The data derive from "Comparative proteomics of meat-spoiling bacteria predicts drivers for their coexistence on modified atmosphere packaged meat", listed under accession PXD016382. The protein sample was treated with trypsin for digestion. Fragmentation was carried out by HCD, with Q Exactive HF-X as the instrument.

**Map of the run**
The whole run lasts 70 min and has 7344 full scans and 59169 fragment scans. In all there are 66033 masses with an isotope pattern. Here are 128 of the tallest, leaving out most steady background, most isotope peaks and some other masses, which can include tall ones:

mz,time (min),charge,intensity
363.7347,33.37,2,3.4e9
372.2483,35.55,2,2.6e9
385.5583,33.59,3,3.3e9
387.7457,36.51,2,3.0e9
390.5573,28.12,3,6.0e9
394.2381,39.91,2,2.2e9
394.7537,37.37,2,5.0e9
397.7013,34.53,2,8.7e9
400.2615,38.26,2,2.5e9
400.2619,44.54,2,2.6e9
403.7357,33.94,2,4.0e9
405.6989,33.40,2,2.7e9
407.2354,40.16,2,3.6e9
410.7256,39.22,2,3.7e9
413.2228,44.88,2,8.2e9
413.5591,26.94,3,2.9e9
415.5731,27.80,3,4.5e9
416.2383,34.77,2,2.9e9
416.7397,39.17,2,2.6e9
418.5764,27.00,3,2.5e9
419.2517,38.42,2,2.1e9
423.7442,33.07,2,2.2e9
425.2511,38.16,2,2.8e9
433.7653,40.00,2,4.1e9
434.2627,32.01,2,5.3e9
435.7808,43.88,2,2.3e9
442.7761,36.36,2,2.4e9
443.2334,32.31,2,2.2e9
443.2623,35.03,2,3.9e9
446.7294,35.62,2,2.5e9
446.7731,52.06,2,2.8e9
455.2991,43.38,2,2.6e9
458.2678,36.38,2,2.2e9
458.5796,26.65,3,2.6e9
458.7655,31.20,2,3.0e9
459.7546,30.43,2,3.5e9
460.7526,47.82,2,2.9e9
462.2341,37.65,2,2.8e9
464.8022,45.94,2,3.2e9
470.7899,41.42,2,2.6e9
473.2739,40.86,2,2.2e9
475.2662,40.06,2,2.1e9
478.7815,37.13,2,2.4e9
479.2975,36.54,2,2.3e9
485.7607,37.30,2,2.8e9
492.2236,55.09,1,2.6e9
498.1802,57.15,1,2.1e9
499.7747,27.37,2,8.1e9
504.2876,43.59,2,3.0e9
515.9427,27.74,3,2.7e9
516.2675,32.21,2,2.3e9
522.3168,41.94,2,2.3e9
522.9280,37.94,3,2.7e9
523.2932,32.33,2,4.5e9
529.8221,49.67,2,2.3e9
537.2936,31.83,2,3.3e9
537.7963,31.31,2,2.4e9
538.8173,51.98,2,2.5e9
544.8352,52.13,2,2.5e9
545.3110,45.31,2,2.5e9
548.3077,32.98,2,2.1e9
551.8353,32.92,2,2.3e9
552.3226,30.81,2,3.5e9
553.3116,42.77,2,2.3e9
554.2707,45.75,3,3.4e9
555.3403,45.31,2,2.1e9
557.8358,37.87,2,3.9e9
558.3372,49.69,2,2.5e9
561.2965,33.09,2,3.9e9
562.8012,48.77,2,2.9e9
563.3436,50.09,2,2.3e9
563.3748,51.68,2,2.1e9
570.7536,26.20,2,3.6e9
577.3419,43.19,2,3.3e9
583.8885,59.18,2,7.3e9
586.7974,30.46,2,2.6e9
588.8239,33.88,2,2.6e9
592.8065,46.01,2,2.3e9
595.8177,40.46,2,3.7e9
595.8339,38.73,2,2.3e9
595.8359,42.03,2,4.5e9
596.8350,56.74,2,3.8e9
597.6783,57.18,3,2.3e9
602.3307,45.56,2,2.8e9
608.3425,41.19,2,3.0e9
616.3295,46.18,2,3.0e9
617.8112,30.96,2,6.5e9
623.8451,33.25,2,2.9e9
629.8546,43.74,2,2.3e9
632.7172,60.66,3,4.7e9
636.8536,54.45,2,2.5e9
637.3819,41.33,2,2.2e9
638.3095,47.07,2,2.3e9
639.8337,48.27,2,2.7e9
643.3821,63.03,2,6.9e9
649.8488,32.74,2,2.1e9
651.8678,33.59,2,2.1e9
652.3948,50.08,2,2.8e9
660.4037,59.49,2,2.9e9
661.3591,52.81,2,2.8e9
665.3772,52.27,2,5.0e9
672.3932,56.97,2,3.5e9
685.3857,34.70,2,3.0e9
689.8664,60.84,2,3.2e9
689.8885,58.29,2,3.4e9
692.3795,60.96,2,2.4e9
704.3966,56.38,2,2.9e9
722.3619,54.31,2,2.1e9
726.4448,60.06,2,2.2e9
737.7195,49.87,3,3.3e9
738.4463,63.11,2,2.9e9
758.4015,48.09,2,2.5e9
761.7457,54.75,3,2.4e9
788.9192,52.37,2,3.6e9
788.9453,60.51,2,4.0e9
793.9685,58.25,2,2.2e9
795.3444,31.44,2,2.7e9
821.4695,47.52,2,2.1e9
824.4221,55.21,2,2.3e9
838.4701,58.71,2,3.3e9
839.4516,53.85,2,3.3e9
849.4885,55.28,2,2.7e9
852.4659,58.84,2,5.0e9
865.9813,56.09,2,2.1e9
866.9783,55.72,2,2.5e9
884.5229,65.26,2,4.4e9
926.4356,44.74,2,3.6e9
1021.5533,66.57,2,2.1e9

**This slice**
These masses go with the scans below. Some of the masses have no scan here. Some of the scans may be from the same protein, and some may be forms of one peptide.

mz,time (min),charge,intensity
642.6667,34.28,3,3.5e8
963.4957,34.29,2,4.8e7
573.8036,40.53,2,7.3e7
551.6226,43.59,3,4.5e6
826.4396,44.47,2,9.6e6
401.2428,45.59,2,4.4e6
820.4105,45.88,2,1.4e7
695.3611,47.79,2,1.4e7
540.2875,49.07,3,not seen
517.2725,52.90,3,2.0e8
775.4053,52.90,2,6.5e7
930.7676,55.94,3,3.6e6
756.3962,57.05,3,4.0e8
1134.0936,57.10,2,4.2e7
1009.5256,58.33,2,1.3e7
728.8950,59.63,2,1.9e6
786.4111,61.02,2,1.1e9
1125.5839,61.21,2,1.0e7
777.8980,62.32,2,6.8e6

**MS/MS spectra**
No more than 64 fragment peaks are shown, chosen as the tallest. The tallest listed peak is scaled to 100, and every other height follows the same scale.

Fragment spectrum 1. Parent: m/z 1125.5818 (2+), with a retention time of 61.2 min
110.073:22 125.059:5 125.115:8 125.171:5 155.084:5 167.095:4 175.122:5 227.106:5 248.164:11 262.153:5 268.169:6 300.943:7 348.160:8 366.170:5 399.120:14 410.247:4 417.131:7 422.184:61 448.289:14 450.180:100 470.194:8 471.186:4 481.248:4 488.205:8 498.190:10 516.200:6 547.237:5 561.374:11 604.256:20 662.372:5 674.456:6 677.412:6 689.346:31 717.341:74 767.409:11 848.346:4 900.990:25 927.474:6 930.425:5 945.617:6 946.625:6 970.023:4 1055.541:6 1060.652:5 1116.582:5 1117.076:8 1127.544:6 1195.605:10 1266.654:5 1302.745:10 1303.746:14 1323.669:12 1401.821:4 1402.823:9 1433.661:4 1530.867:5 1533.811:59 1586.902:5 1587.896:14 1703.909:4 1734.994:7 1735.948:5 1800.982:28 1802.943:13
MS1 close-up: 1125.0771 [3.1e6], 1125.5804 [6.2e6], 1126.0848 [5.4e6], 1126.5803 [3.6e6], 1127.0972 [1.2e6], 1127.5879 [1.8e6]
Match: AN(-nh3)SGHPGLPLGAAPMAYTLWSR
Est. probability: 0.35
Other possibilities: another sequence or form 0.65
Peak identities: imm(H) = 110.073, internal PG = 155.084, y1 = 175.122, y2 = 262.153, internal PGL = 268.169, internal PLGAA = 410.247, a5 = 422.184, b5 = 450.180, b6 = 547.237, b7 = 604.256, y5 = 662.372, a8 = 689.346, b8 = 717.341, y14(2+) = 767.409, y17(2+) = 900.990, b10 = 927.474, b12 = 1055.541, y10 = 1195.605, y11 = 1266.654, y12 = 1323.669, y14 = 1533.811, y16 = 1703.909, y17 = 1800.982

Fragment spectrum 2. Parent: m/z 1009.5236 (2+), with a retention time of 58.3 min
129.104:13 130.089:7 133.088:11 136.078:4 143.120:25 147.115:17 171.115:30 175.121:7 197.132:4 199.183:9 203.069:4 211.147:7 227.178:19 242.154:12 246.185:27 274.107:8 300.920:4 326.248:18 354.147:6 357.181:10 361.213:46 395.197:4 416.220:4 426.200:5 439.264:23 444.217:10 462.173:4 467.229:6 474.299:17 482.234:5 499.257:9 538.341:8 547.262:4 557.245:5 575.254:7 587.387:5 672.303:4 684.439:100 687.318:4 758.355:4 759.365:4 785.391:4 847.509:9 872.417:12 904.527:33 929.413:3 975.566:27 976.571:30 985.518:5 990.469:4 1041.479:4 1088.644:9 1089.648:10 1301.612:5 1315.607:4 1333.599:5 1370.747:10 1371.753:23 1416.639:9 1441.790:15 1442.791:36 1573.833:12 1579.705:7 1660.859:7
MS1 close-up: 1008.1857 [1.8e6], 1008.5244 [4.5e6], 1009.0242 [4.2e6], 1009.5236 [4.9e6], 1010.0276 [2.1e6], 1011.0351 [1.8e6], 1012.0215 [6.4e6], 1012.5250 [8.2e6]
Match: LIVLYDSNDISLD(-h2o)GDLDR
Est. probability: 0.15
Other possibilities: LIVLYDSNDISLDGD(-h2o)LDR 0.15; LIVLYDSNDISLDGDLD(-h2o)R 0.15; another sequence or form 0.55
Peak identities under the best match: imm(Y) = 136.078, y1 = 175.121, a2 = 199.183, b2 = 227.178, b3 = 326.248, y6 = 672.303, y7 = 785.391, y8 = 872.417, y12 = 1301.612, y13 = 1416.639, y14 = 1579.705

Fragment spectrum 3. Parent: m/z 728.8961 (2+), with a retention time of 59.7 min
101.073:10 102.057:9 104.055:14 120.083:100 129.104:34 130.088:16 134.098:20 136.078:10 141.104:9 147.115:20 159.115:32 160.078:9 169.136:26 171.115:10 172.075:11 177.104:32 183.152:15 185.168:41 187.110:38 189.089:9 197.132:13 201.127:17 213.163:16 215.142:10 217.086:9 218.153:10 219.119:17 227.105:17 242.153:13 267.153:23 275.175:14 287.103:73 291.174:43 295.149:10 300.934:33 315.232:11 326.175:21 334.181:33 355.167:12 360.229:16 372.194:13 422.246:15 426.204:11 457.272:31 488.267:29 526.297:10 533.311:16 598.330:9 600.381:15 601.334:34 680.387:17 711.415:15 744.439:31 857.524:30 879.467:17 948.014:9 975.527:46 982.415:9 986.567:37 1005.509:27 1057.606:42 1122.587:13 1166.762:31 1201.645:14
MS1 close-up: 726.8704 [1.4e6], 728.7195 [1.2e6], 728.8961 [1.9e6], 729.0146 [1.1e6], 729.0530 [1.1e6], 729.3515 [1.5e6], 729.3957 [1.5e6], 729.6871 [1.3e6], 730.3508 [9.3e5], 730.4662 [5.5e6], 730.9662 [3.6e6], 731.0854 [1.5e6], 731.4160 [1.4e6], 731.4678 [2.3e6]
Match: GNDLAEIEAAIAAAK
Est. probability: 0.99
Other possibilities: nothing close
Peak identities: imm(E) = 102.057, y1-18 = 129.104, y1-17 = 130.088, y1 = 147.115, b2 = 172.075, y2-17 = 201.127, y2 = 218.153, b3 = 287.103, y4 = 360.229, y8 = 744.439, y9 = 857.524, y10 = 986.567, y11 = 1057.606

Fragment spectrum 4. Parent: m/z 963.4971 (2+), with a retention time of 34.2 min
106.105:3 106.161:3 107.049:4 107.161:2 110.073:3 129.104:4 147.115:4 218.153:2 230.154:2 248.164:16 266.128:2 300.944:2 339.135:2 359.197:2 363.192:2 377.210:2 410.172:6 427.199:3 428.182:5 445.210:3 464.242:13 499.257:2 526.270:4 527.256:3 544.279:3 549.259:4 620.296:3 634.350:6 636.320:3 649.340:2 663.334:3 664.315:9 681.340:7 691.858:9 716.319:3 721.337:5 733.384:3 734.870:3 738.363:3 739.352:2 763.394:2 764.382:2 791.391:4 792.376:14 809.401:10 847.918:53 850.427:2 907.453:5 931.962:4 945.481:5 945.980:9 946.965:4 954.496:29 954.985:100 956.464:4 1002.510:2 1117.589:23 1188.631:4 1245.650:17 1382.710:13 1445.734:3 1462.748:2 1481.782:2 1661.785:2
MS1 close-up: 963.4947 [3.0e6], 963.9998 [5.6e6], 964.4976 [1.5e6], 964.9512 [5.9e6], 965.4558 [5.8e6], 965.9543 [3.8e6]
Match: QGTSAVHGAPLGSEGISETK
Est. probability: 0.99
Other possibilities: nothing close
Peak identities: imm(H) = 110.073, y1-18 = 129.104, y1 = 147.115, y2-18 = 230.154, y2 = 248.164, internal HGA = 266.128, y3-18 = 359.197, y3 = 377.210, b5-18 = 427.199, b5-17 = 428.182, b5 = 445.210, y4 = 464.242, b6-18 = 526.270, b6-17 = 527.256, b6 = 544.279, y6 = 634.350, b7-18 = 663.334, b7-17 = 664.315, b7 = 681.340, y14(2+) = 691.858, b8-17 = 721.337, b8 = 738.363, y7 = 763.394, b9-18 = 791.391, b9-17 = 792.376, b9 = 809.401, y8 = 850.427, y9 = 907.453, parent-18(2+) = 954.496, parent-17(2+) = 954.985, b11-17 = 1002.510, y11 = 1117.589, y12 = 1188.631, y13 = 1245.650, y14 = 1382.710, b16-17 = 1445.734, b16 = 1462.748, y15 = 1481.782, b18-17 = 1661.785

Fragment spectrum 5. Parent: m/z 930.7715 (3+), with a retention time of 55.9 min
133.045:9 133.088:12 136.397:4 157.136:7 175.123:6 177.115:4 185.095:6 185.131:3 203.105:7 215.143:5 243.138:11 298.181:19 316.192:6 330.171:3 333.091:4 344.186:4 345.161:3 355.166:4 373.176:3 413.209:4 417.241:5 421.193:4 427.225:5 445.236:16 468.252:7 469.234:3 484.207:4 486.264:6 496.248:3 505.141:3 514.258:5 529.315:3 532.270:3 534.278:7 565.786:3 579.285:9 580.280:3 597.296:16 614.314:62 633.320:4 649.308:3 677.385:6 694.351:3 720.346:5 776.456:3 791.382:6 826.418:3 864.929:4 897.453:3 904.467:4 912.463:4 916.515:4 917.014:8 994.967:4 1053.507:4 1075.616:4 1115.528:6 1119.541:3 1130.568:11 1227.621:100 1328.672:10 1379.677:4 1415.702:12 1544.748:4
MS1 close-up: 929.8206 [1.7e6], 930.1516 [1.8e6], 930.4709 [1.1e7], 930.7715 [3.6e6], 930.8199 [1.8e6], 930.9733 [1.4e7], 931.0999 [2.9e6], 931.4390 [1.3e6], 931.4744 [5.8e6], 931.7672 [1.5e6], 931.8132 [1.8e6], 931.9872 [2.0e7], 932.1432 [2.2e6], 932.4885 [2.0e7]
Match: ALC(cam)GDGDLMEGVSAEAVSMAGHEQLDK
Est. probability: 0.85
Other possibilities: another sequence or form 0.15
Peak identities: imm(C(cam)) = 133.045, a2 = 157.136, b2 = 185.131, internal C(cam)GD = 333.091, b3 = 345.161, internal EGVS = 373.176, y4-17 = 486.264, y5-18 = 614.314, y7 = 826.418, y17(2+) = 864.929, y8 = 897.453, y19(2+) = 994.967, y10 = 1115.528

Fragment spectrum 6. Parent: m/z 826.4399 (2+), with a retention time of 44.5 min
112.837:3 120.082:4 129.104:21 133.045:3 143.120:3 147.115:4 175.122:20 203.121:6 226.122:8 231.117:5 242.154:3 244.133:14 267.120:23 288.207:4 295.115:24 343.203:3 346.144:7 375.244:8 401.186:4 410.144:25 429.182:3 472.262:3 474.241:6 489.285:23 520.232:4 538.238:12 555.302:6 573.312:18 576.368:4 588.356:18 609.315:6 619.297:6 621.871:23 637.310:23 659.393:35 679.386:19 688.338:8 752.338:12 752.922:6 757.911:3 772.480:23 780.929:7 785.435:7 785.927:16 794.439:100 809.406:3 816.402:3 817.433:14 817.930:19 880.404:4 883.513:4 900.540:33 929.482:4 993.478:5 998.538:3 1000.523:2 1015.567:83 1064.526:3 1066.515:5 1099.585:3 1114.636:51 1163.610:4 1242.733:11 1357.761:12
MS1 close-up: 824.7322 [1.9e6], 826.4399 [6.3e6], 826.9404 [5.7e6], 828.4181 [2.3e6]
Match: M(ox)FDKVDQLAVNSIR
Est. probability: 0.99
Other possibilities: nothing close
Peak identities: imm(F) = 120.082, y1 = 175.122, b2-64 = 231.117, internal QL = 242.154, internal DK = 244.133, a2 = 267.120, y2 = 288.207, b2 = 295.115, internal DKV = 343.203, b3-64 = 346.144, y3 = 375.244, b3 = 410.144, y4-17 = 472.262, b4-64 = 474.241, y4 = 489.285, b4-18 = 520.232, b4 = 538.238, b5-64 = 573.312, y5 = 588.356, a5 = 609.315, b5-18 = 619.297, y11(2+) = 621.871, b5 = 637.310, y6 = 659.393, y12(2+) = 679.386, b6-64 = 688.338, b6 = 752.338, y13(2+) = 752.922, y7 = 772.480, parent-64(2+) = 794.439, b7-64 = 816.402, parent-18(2+) = 817.433, parent-17(2+) = 817.930, b7 = 880.404, y8-17 = 883.513, y8 = 900.540, b8-64 = 929.482, b8 = 993.478, y9-17 = 998.538, b9-64 = 1000.523, y9 = 1015.567, b9 = 1064.526, y10 = 1114.636, y11 = 1242.733, y12 = 1357.761

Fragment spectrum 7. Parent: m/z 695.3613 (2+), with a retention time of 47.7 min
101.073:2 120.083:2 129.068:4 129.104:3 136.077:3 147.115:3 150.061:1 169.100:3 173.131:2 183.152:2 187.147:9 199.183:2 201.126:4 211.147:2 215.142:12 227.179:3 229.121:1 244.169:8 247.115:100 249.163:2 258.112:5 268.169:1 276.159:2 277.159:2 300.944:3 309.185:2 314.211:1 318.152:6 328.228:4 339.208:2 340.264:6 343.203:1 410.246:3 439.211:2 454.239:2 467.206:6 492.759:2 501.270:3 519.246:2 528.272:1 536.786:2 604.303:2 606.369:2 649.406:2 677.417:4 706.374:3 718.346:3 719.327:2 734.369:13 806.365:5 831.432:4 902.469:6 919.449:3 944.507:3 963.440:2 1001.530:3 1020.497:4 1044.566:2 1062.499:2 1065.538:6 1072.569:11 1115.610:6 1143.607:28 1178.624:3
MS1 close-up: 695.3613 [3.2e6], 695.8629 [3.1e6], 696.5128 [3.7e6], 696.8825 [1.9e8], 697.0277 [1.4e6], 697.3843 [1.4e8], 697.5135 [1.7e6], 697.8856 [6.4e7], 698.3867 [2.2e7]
Match: ANSGHPGLPLGAAPM
Est. probability: 0.99
Other possibilities: nothing close
Peak identities: internal GA-28 = 101.073, internal GA = 129.068, y1 = 150.061, internal AP = 169.100, internal LP-28 = 183.152, internal LP = 211.147, y2 = 247.115, internal PGL = 268.169, y3 = 318.152, internal PLGA = 339.208, internal PLGAA = 410.246, a5 = 439.211, b5 = 467.206, b11-17(2+) = 492.759, b11(2+) = 501.270, b12-17(2+) = 528.272, b12(2+) = 536.786, a8 = 706.374, b8 = 734.369, b10 = 944.507, b11 = 1001.530, b12 = 1072.569, a13 = 1115.610, b13 = 1143.607

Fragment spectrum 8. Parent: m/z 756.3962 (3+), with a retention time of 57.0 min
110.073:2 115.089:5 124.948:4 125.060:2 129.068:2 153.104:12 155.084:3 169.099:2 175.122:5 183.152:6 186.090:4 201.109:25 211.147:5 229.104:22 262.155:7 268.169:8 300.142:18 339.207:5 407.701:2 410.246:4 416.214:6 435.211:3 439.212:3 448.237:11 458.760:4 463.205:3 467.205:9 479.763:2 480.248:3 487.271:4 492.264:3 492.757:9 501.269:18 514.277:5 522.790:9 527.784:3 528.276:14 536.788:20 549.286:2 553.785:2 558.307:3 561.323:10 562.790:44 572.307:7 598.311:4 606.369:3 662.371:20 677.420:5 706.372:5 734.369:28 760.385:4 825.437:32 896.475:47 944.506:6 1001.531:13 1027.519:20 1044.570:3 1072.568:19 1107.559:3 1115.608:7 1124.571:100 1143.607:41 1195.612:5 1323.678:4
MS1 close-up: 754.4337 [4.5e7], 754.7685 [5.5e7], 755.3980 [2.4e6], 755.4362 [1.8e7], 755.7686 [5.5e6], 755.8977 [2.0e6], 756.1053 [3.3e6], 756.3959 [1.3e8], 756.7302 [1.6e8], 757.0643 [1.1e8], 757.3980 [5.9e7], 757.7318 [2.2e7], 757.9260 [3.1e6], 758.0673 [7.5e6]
Relative to scan 7, this peptide measures about 877.46 Da heavier. Recurring here: that scan's b5, b8, b10, b11, b11(2+), b12, b12(2+) and b13. Shifted by that mass: that scan's y1 to 1027.519 (y8 here), y2 to 1124.571 (y9 here), y3 to 1195.612 (y10 here).
Match: ANSGHPGLPLGAAPMAYTLWSR
Est. probability: 0.99
Other possibilities: nothing close
Peak identities: imm(H) = 110.073, internal GA = 129.068, internal PG = 155.084, internal AP = 169.099, y1 = 175.122, internal LP-28 = 183.152, b2 = 186.090, internal PM-28 = 201.109, internal LP = 211.147, internal PM = 229.104, y2 = 262.155, internal PGL = 268.169, internal APM = 300.142, internal PLGA = 339.207, b9-17(2+) = 407.701, internal PLGAA = 410.246, b9(2+) = 416.214, a5 = 439.212, y3 = 448.237, internal PMAY = 463.205, b5 = 467.205, b11-18(2+) = 492.264, b11-17(2+) = 492.757, b11(2+) = 501.269, b12-18(2+) = 527.784, b12-17(2+) = 528.276, b12(2+) = 536.788, y9-18(2+) = 553.785, y4 = 561.323, y9(2+) = 562.790, b13(2+) = 572.307, y10(2+) = 598.311, y5 = 662.371, a8 = 706.372, b8 = 734.369, y6 = 825.437, y7 = 896.475, b10 = 944.506, b11 = 1001.531, y8 = 1027.519, a12 = 1044.570, b12 = 1072.568, a13 = 1115.608, y9 = 1124.571, b13 = 1143.607, y10 = 1195.612, y12 = 1323.678

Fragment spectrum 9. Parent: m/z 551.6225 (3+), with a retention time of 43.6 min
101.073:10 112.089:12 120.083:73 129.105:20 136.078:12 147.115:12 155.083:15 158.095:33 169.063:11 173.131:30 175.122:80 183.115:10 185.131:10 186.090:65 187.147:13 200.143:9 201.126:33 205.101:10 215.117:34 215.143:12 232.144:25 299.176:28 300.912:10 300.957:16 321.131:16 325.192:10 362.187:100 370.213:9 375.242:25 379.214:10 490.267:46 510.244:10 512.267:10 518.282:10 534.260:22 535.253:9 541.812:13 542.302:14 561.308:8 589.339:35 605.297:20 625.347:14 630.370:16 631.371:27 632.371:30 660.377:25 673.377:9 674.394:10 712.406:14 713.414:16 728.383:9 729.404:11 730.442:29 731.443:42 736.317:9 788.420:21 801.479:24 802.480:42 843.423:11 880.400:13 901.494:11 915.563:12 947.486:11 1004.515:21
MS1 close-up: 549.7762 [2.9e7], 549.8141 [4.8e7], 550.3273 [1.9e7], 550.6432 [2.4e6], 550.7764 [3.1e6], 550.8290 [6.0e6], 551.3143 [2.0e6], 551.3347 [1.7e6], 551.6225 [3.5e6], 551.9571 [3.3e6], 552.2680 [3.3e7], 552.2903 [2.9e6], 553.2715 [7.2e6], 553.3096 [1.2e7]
Compared with scan 6, the neutral mass is about 0.98 Da heavier. Recurring here: scan 6's b7, y1 and y3. Shifted by that mass: scan 6's y4 to 490.267, y5 to 589.339, y6 to 660.377.
Match: M(ox)FDKVDQLAVN(deam)SIR
Est. probability: 0.99
Other possibilities: nothing close
Peak identities: imm(Q) = 101.073, imm(R-17) = 112.089, imm(F) = 120.083, y1-17 = 158.095, y1 = 175.122, y3 = 375.242, y4 = 490.267, y5 = 589.339, y6 = 660.377, b7 = 880.400

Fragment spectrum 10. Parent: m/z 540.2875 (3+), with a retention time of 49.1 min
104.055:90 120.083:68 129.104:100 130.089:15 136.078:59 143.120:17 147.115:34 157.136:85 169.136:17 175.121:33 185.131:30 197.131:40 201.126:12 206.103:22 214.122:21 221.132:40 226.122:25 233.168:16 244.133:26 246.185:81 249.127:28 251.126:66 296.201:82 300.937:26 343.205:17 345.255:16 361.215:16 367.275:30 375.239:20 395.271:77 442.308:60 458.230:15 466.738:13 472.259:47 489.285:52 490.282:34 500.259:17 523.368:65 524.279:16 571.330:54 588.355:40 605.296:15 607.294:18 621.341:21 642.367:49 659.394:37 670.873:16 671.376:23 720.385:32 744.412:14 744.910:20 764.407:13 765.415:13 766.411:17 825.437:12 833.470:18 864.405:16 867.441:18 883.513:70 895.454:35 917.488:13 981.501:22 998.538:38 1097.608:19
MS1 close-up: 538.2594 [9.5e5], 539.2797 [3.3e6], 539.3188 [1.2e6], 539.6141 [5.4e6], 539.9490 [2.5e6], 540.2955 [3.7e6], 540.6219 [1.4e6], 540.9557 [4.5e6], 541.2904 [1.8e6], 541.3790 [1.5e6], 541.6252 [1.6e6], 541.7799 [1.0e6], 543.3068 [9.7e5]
Match: none found

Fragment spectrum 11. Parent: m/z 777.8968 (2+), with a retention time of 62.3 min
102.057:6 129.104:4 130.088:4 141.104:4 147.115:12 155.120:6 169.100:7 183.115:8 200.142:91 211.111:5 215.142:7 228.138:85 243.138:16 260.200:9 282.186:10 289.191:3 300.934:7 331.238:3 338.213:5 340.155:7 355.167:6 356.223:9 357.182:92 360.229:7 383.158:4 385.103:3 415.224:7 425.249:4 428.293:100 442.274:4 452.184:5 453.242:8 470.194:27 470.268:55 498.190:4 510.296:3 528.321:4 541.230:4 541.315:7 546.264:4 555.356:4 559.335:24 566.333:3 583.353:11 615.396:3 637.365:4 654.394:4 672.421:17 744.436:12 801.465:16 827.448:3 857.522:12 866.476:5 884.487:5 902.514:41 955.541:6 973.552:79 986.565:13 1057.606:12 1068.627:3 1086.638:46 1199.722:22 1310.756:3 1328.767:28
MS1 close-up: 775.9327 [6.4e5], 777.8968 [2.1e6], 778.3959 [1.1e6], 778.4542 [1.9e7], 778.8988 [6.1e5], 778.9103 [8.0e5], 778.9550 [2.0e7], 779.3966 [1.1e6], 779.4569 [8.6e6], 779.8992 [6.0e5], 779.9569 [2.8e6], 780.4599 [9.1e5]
Match: DGN(-nh3)DLAEIEAAIAAAK
Est. probability: 0.35
Other possibilities: another sequence or form 0.65
Peak identities: imm(E) = 102.057, y1-18 = 129.104, y1-17 = 130.088, y1 = 147.115, y2-18 = 200.142, y3 = 289.191, y4 = 360.229, b4 = 385.103, a5 = 470.194, b5 = 498.190, y7 = 615.396, y8 = 744.436, y9 = 857.522, y10 = 986.565, y11 = 1057.606

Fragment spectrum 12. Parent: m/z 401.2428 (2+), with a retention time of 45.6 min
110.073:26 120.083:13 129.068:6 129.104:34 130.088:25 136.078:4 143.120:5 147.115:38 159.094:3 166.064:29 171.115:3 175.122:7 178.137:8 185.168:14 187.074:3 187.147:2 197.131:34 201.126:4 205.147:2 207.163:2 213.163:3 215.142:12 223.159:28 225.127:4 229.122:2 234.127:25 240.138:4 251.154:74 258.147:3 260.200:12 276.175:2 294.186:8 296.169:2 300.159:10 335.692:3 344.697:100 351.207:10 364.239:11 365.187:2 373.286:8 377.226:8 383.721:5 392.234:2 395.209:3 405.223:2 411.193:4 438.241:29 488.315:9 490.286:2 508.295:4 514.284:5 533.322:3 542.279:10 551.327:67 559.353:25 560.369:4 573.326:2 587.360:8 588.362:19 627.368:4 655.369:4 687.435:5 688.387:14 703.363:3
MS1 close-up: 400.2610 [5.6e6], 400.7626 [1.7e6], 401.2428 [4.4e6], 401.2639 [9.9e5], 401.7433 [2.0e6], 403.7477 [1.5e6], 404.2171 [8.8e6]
Match: LHLSGFK
Est. probability: 0.99
Other possibilities: nothing close
Peak identities: imm(H) = 110.073, imm(F) = 120.083, y1-18 = 129.104, y1-17 = 130.088, y1 = 147.115, internal LS = 201.126, a2 = 223.159, internal LSG-18 = 240.138, b2 = 251.154, internal LSG = 258.147, y2-18 = 276.175, y2 = 294.186, y6-18(2+) = 335.692, y6(2+) = 344.697, y3 = 351.207, b3 = 364.239, parent-18(2+) = 392.234, internal HLSG = 395.209, y4 = 438.241, b5-18 = 490.286, b5 = 508.295, y5 = 551.327, a6 = 627.368, b6 = 655.369, y6 = 688.387

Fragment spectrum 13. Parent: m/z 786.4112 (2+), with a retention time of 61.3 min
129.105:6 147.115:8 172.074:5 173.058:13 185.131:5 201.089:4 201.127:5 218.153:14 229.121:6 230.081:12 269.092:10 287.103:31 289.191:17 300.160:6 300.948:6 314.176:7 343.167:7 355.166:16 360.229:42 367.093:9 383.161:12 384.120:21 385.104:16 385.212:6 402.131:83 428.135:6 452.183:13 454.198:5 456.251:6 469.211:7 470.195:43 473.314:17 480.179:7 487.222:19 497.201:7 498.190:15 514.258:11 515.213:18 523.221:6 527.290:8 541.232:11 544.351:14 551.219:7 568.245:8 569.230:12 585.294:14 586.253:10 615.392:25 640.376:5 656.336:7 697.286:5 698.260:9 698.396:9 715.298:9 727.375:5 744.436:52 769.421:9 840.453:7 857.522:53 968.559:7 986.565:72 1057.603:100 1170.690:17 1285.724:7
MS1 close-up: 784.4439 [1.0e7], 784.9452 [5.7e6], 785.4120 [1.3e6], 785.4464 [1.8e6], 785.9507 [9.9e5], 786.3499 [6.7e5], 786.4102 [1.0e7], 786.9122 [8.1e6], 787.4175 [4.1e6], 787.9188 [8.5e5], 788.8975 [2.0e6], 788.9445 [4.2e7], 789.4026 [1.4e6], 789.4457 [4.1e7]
Compared with scan 3, the neutral mass is about 115.03 Da heavier. Recurring here: scan 3's y1, y2, y4, y8, y9, y10 and y11. Moved by the same mass: that scan's b2 to 287.103 (b3 here), b3 to 402.131 (b4 here).
Match: DGNDLAEIEAAIAAAK
Est. probability: 0.99
Other possibilities: nothing close
Peak identities: y1-18 = 129.105, y1 = 147.115, internal GN = 172.074, b2 = 173.058, internal LA = 185.131, internal AE = 201.089, y2-17 = 201.127, y2 = 218.153, internal DL = 229.121, internal ND = 230.081, b3-18 = 269.092, b3 = 287.103, y3 = 289.191, internal DLA = 300.160, internal LAE = 314.176, internal NDL = 343.167, y4 = 360.229, b4-18 = 384.120, b4-17 = 385.104, internal IEAA = 385.212, b4 = 402.131, y5 = 473.314, a5 = 487.222, b5-18 = 497.201, b5-17 = 498.190, b5 = 515.213, y6 = 544.351, b6-18 = 568.245, b6-17 = 569.230, b6 = 586.253, y7 = 615.392, b7-18 = 697.286, b7 = 715.298, y8 = 744.436, y9 = 857.522, y10-18 = 968.559, y10 = 986.565, y11 = 1057.603, y12 = 1170.690, y13 = 1285.724

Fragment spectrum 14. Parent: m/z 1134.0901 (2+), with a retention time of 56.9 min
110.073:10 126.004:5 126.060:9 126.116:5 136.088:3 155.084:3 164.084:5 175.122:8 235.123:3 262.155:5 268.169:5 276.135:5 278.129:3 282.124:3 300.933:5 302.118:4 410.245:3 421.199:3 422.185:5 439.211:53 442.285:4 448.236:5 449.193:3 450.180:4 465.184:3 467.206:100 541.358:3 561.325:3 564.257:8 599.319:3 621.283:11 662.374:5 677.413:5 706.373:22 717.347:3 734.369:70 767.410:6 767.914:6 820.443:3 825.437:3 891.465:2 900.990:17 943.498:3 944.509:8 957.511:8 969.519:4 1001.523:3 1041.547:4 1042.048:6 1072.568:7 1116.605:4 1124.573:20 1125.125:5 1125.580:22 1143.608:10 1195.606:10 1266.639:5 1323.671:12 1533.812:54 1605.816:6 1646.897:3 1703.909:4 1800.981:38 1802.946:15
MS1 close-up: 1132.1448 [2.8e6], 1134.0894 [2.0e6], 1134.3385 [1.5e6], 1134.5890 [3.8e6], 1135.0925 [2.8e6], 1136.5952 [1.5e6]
Same neutral mass as scan 8, in a different charge state and at about the same time. Shared peaks include scan 8's y2, y3, y4, y5, y6, y9, y10 and y12.
Match: ANSGHPGLPLGAAPMAYTLWSR
Est. probability: 0.99
Other possibilities: nothing close
Peak identities: imm(H) = 110.073, internal PG = 155.084, y1 = 175.122, internal HP = 235.123, y2 = 262.155, internal PGL = 268.169, internal SGH = 282.124, internal PLGAA = 410.245, a5 = 439.211, y3 = 448.236, b5-18 = 449.193, b5-17 = 450.180, b5 = 467.206, y4 = 561.325, b6 = 564.257, b7 = 621.283, y5 = 662.374, a8 = 706.373, b8-17 = 717.347, b8 = 734.369, y14(2+) = 767.410, y14(2+) M+1 = 767.914, y6 = 825.437, y17(2+) = 900.990, b10 = 944.509, y18(2+) = 969.519, b11 = 1001.523, y20(2+) = 1041.547, y20(2+) M+1 = 1042.048, b12 = 1072.568, y9 = 1124.573, parent-17(2+) = 1125.580, b13 = 1143.608, y10 = 1195.606, y11 = 1266.639, y12 = 1323.671, y14 = 1533.812, b17 = 1605.816, y15 = 1646.897, y16 = 1703.909, y17 = 1800.981

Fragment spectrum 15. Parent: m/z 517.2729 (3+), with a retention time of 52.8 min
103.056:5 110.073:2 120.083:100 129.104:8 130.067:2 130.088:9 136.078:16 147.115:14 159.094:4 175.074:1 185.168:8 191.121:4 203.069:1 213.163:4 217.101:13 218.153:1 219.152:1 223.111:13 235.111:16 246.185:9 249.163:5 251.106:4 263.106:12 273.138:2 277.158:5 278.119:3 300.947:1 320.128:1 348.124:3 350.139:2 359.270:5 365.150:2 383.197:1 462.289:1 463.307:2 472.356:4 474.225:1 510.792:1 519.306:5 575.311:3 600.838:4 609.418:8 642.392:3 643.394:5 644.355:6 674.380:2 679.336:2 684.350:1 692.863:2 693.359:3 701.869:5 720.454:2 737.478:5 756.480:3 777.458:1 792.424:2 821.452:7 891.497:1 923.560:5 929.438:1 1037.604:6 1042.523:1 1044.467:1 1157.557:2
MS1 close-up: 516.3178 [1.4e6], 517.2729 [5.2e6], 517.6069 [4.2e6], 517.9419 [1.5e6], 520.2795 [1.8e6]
Match: FDSYNWQHLLVK
Est. probability: 0.99
Other possibilities: nothing close
Peak identities: imm(H) = 110.073, imm(F) = 120.083, y1-18 = 129.104, y1-17 = 130.088, imm(Y) = 136.078, y1 = 147.115, imm(W) = 159.094, internal DS-28 = 175.074, internal LV-28 = 185.168, internal DS = 203.069, internal LV = 213.163, internal SY-28 = 223.111, a2 = 235.111, y2 = 246.185, internal SY = 251.106, b2 = 263.106, internal YN = 278.119, b3 = 350.139, y3 = 359.270, internal SYN = 365.150, internal HLLV = 463.307, y4 = 472.356, y8-17(2+) = 510.792, y8(2+) = 519.306, y9(2+) = 600.838, y5 = 609.418, y10(2+) = 644.355, y11-18(2+) = 692.863, y11-17(2+) = 693.359, y11(2+) = 701.869, y6-17 = 720.454, y6 = 737.478, y7 = 923.560, y8 = 1037.604

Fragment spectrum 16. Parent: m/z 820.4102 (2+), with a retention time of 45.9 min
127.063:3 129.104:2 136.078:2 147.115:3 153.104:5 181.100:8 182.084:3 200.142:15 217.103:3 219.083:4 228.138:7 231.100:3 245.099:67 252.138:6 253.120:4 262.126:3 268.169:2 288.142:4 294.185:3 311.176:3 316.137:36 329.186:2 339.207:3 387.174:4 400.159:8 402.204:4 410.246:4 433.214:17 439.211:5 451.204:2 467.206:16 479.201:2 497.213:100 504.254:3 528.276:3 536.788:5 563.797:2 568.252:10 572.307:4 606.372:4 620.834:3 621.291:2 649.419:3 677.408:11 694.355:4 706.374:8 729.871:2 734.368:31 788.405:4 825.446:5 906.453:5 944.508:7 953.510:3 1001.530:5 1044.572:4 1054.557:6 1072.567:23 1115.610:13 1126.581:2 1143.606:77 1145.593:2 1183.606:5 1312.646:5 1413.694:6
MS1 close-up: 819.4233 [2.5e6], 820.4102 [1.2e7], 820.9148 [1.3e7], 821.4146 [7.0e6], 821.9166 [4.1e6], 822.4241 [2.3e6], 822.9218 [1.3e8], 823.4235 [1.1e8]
Relative to scan 7, the neutral mass is about 250.10 Da heavier. The peaks in common include that scan's b5, b8, b10, b11, b12, b12(2+) and b13. Shifted by that mass: that scan's y1 to 400.159 (y3 here), y2 to 497.213 (y4 here), y3 to 568.252 (y5 here).
Match: ANSGHPGLPLGAAPM(ox)AY
Est. probability: 0.99
Other possibilities: nothing close
Peak identities: imm(Y) = 136.078, y1 = 182.084, internal PM(ox)-28 = 217.103, internal M(ox)A = 219.083, internal PM(ox) = 245.099, y2 = 253.120, internal PGL = 268.169, internal APM(ox) = 316.137, internal PLGA = 339.207, internal AAPM(ox) = 387.174, y3 = 400.159, internal PLGAA = 410.246, y4-64 = 433.214, a5 = 439.211, b5 = 467.206, y4-18 = 479.201, y4 = 497.213, y5-64 = 504.254, b12-17(2+) = 528.276, b12(2+) = 536.788, b13-17(2+) = 563.797, y5 = 568.252, b13(2+) = 572.307, b14(2+) = 620.834, b15(2+) = 694.355, a8 = 706.374, b16(2+) = 729.871, b8 = 734.368, parent-64(2+) = 788.405, y9 = 906.453, b10 = 944.508, b11 = 1001.530, a12 = 1044.572, b12-18 = 1054.557, b12 = 1072.567, a13 = 1115.610, b13-17 = 1126.581, b13 = 1143.606

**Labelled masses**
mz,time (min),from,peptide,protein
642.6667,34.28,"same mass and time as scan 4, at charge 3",QGTSAVHGAPLGSEGISETK,tkt
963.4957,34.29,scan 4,QGTSAVHGAPLGSEGISETK,tkt
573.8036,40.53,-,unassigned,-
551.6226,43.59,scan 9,M(ox)FDKVDQLAVN(deam)SIR,tkt
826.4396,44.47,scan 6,M(ox)FDKVDQLAVNSIR,tkt
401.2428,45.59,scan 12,LHLSGFK,tkt
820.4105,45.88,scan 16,ANSGHPGLPLGAAPM(ox)AY,tkt
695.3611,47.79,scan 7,ANSGHPGLPLGAAPM,tkt
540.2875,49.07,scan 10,unassigned,-
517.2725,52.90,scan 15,FDSYNWQHLLVK,tkt
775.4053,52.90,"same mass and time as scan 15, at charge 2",FDSYNWQHLLVK,tkt
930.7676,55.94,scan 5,ALC(cam)GDGDLMEGVSAEAVSMAGHEQLDK,tkt
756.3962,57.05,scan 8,ANSGHPGLPLGAAPMAYTLWSR,tkt
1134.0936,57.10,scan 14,ANSGHPGLPLGAAPMAYTLWSR,tkt
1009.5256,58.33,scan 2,LIVLYDSNDISLD(-h2o)GDLDR (only a guess),"tkt, if the peptide is right"
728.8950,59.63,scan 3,GNDLAEIEAAIAAAK,tkt
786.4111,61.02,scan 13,DGNDLAEIEAAIAAAK,tkt
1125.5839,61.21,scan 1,AN(-nh3)SGHPGLPLGAAPMAYTLWSR (only a guess),"tkt, if the peptide is right"
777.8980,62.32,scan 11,DGN(-nh3)DLAEIEAAIAAAK (only a guess),"tkt, if the peptide is right"

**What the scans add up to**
- Scans 3, 4, 5, 6, 7, 8, 9, 12, 13, 14, 15 and 16: 10 peptides of Transketolase (tkt, A0A1D2K664). These scans cover residues 1-14, 24-45, 77-83, 153-179, 207-234 and 256-275 of its 663 residues. Scans 1, 2 and 11 may belong here too.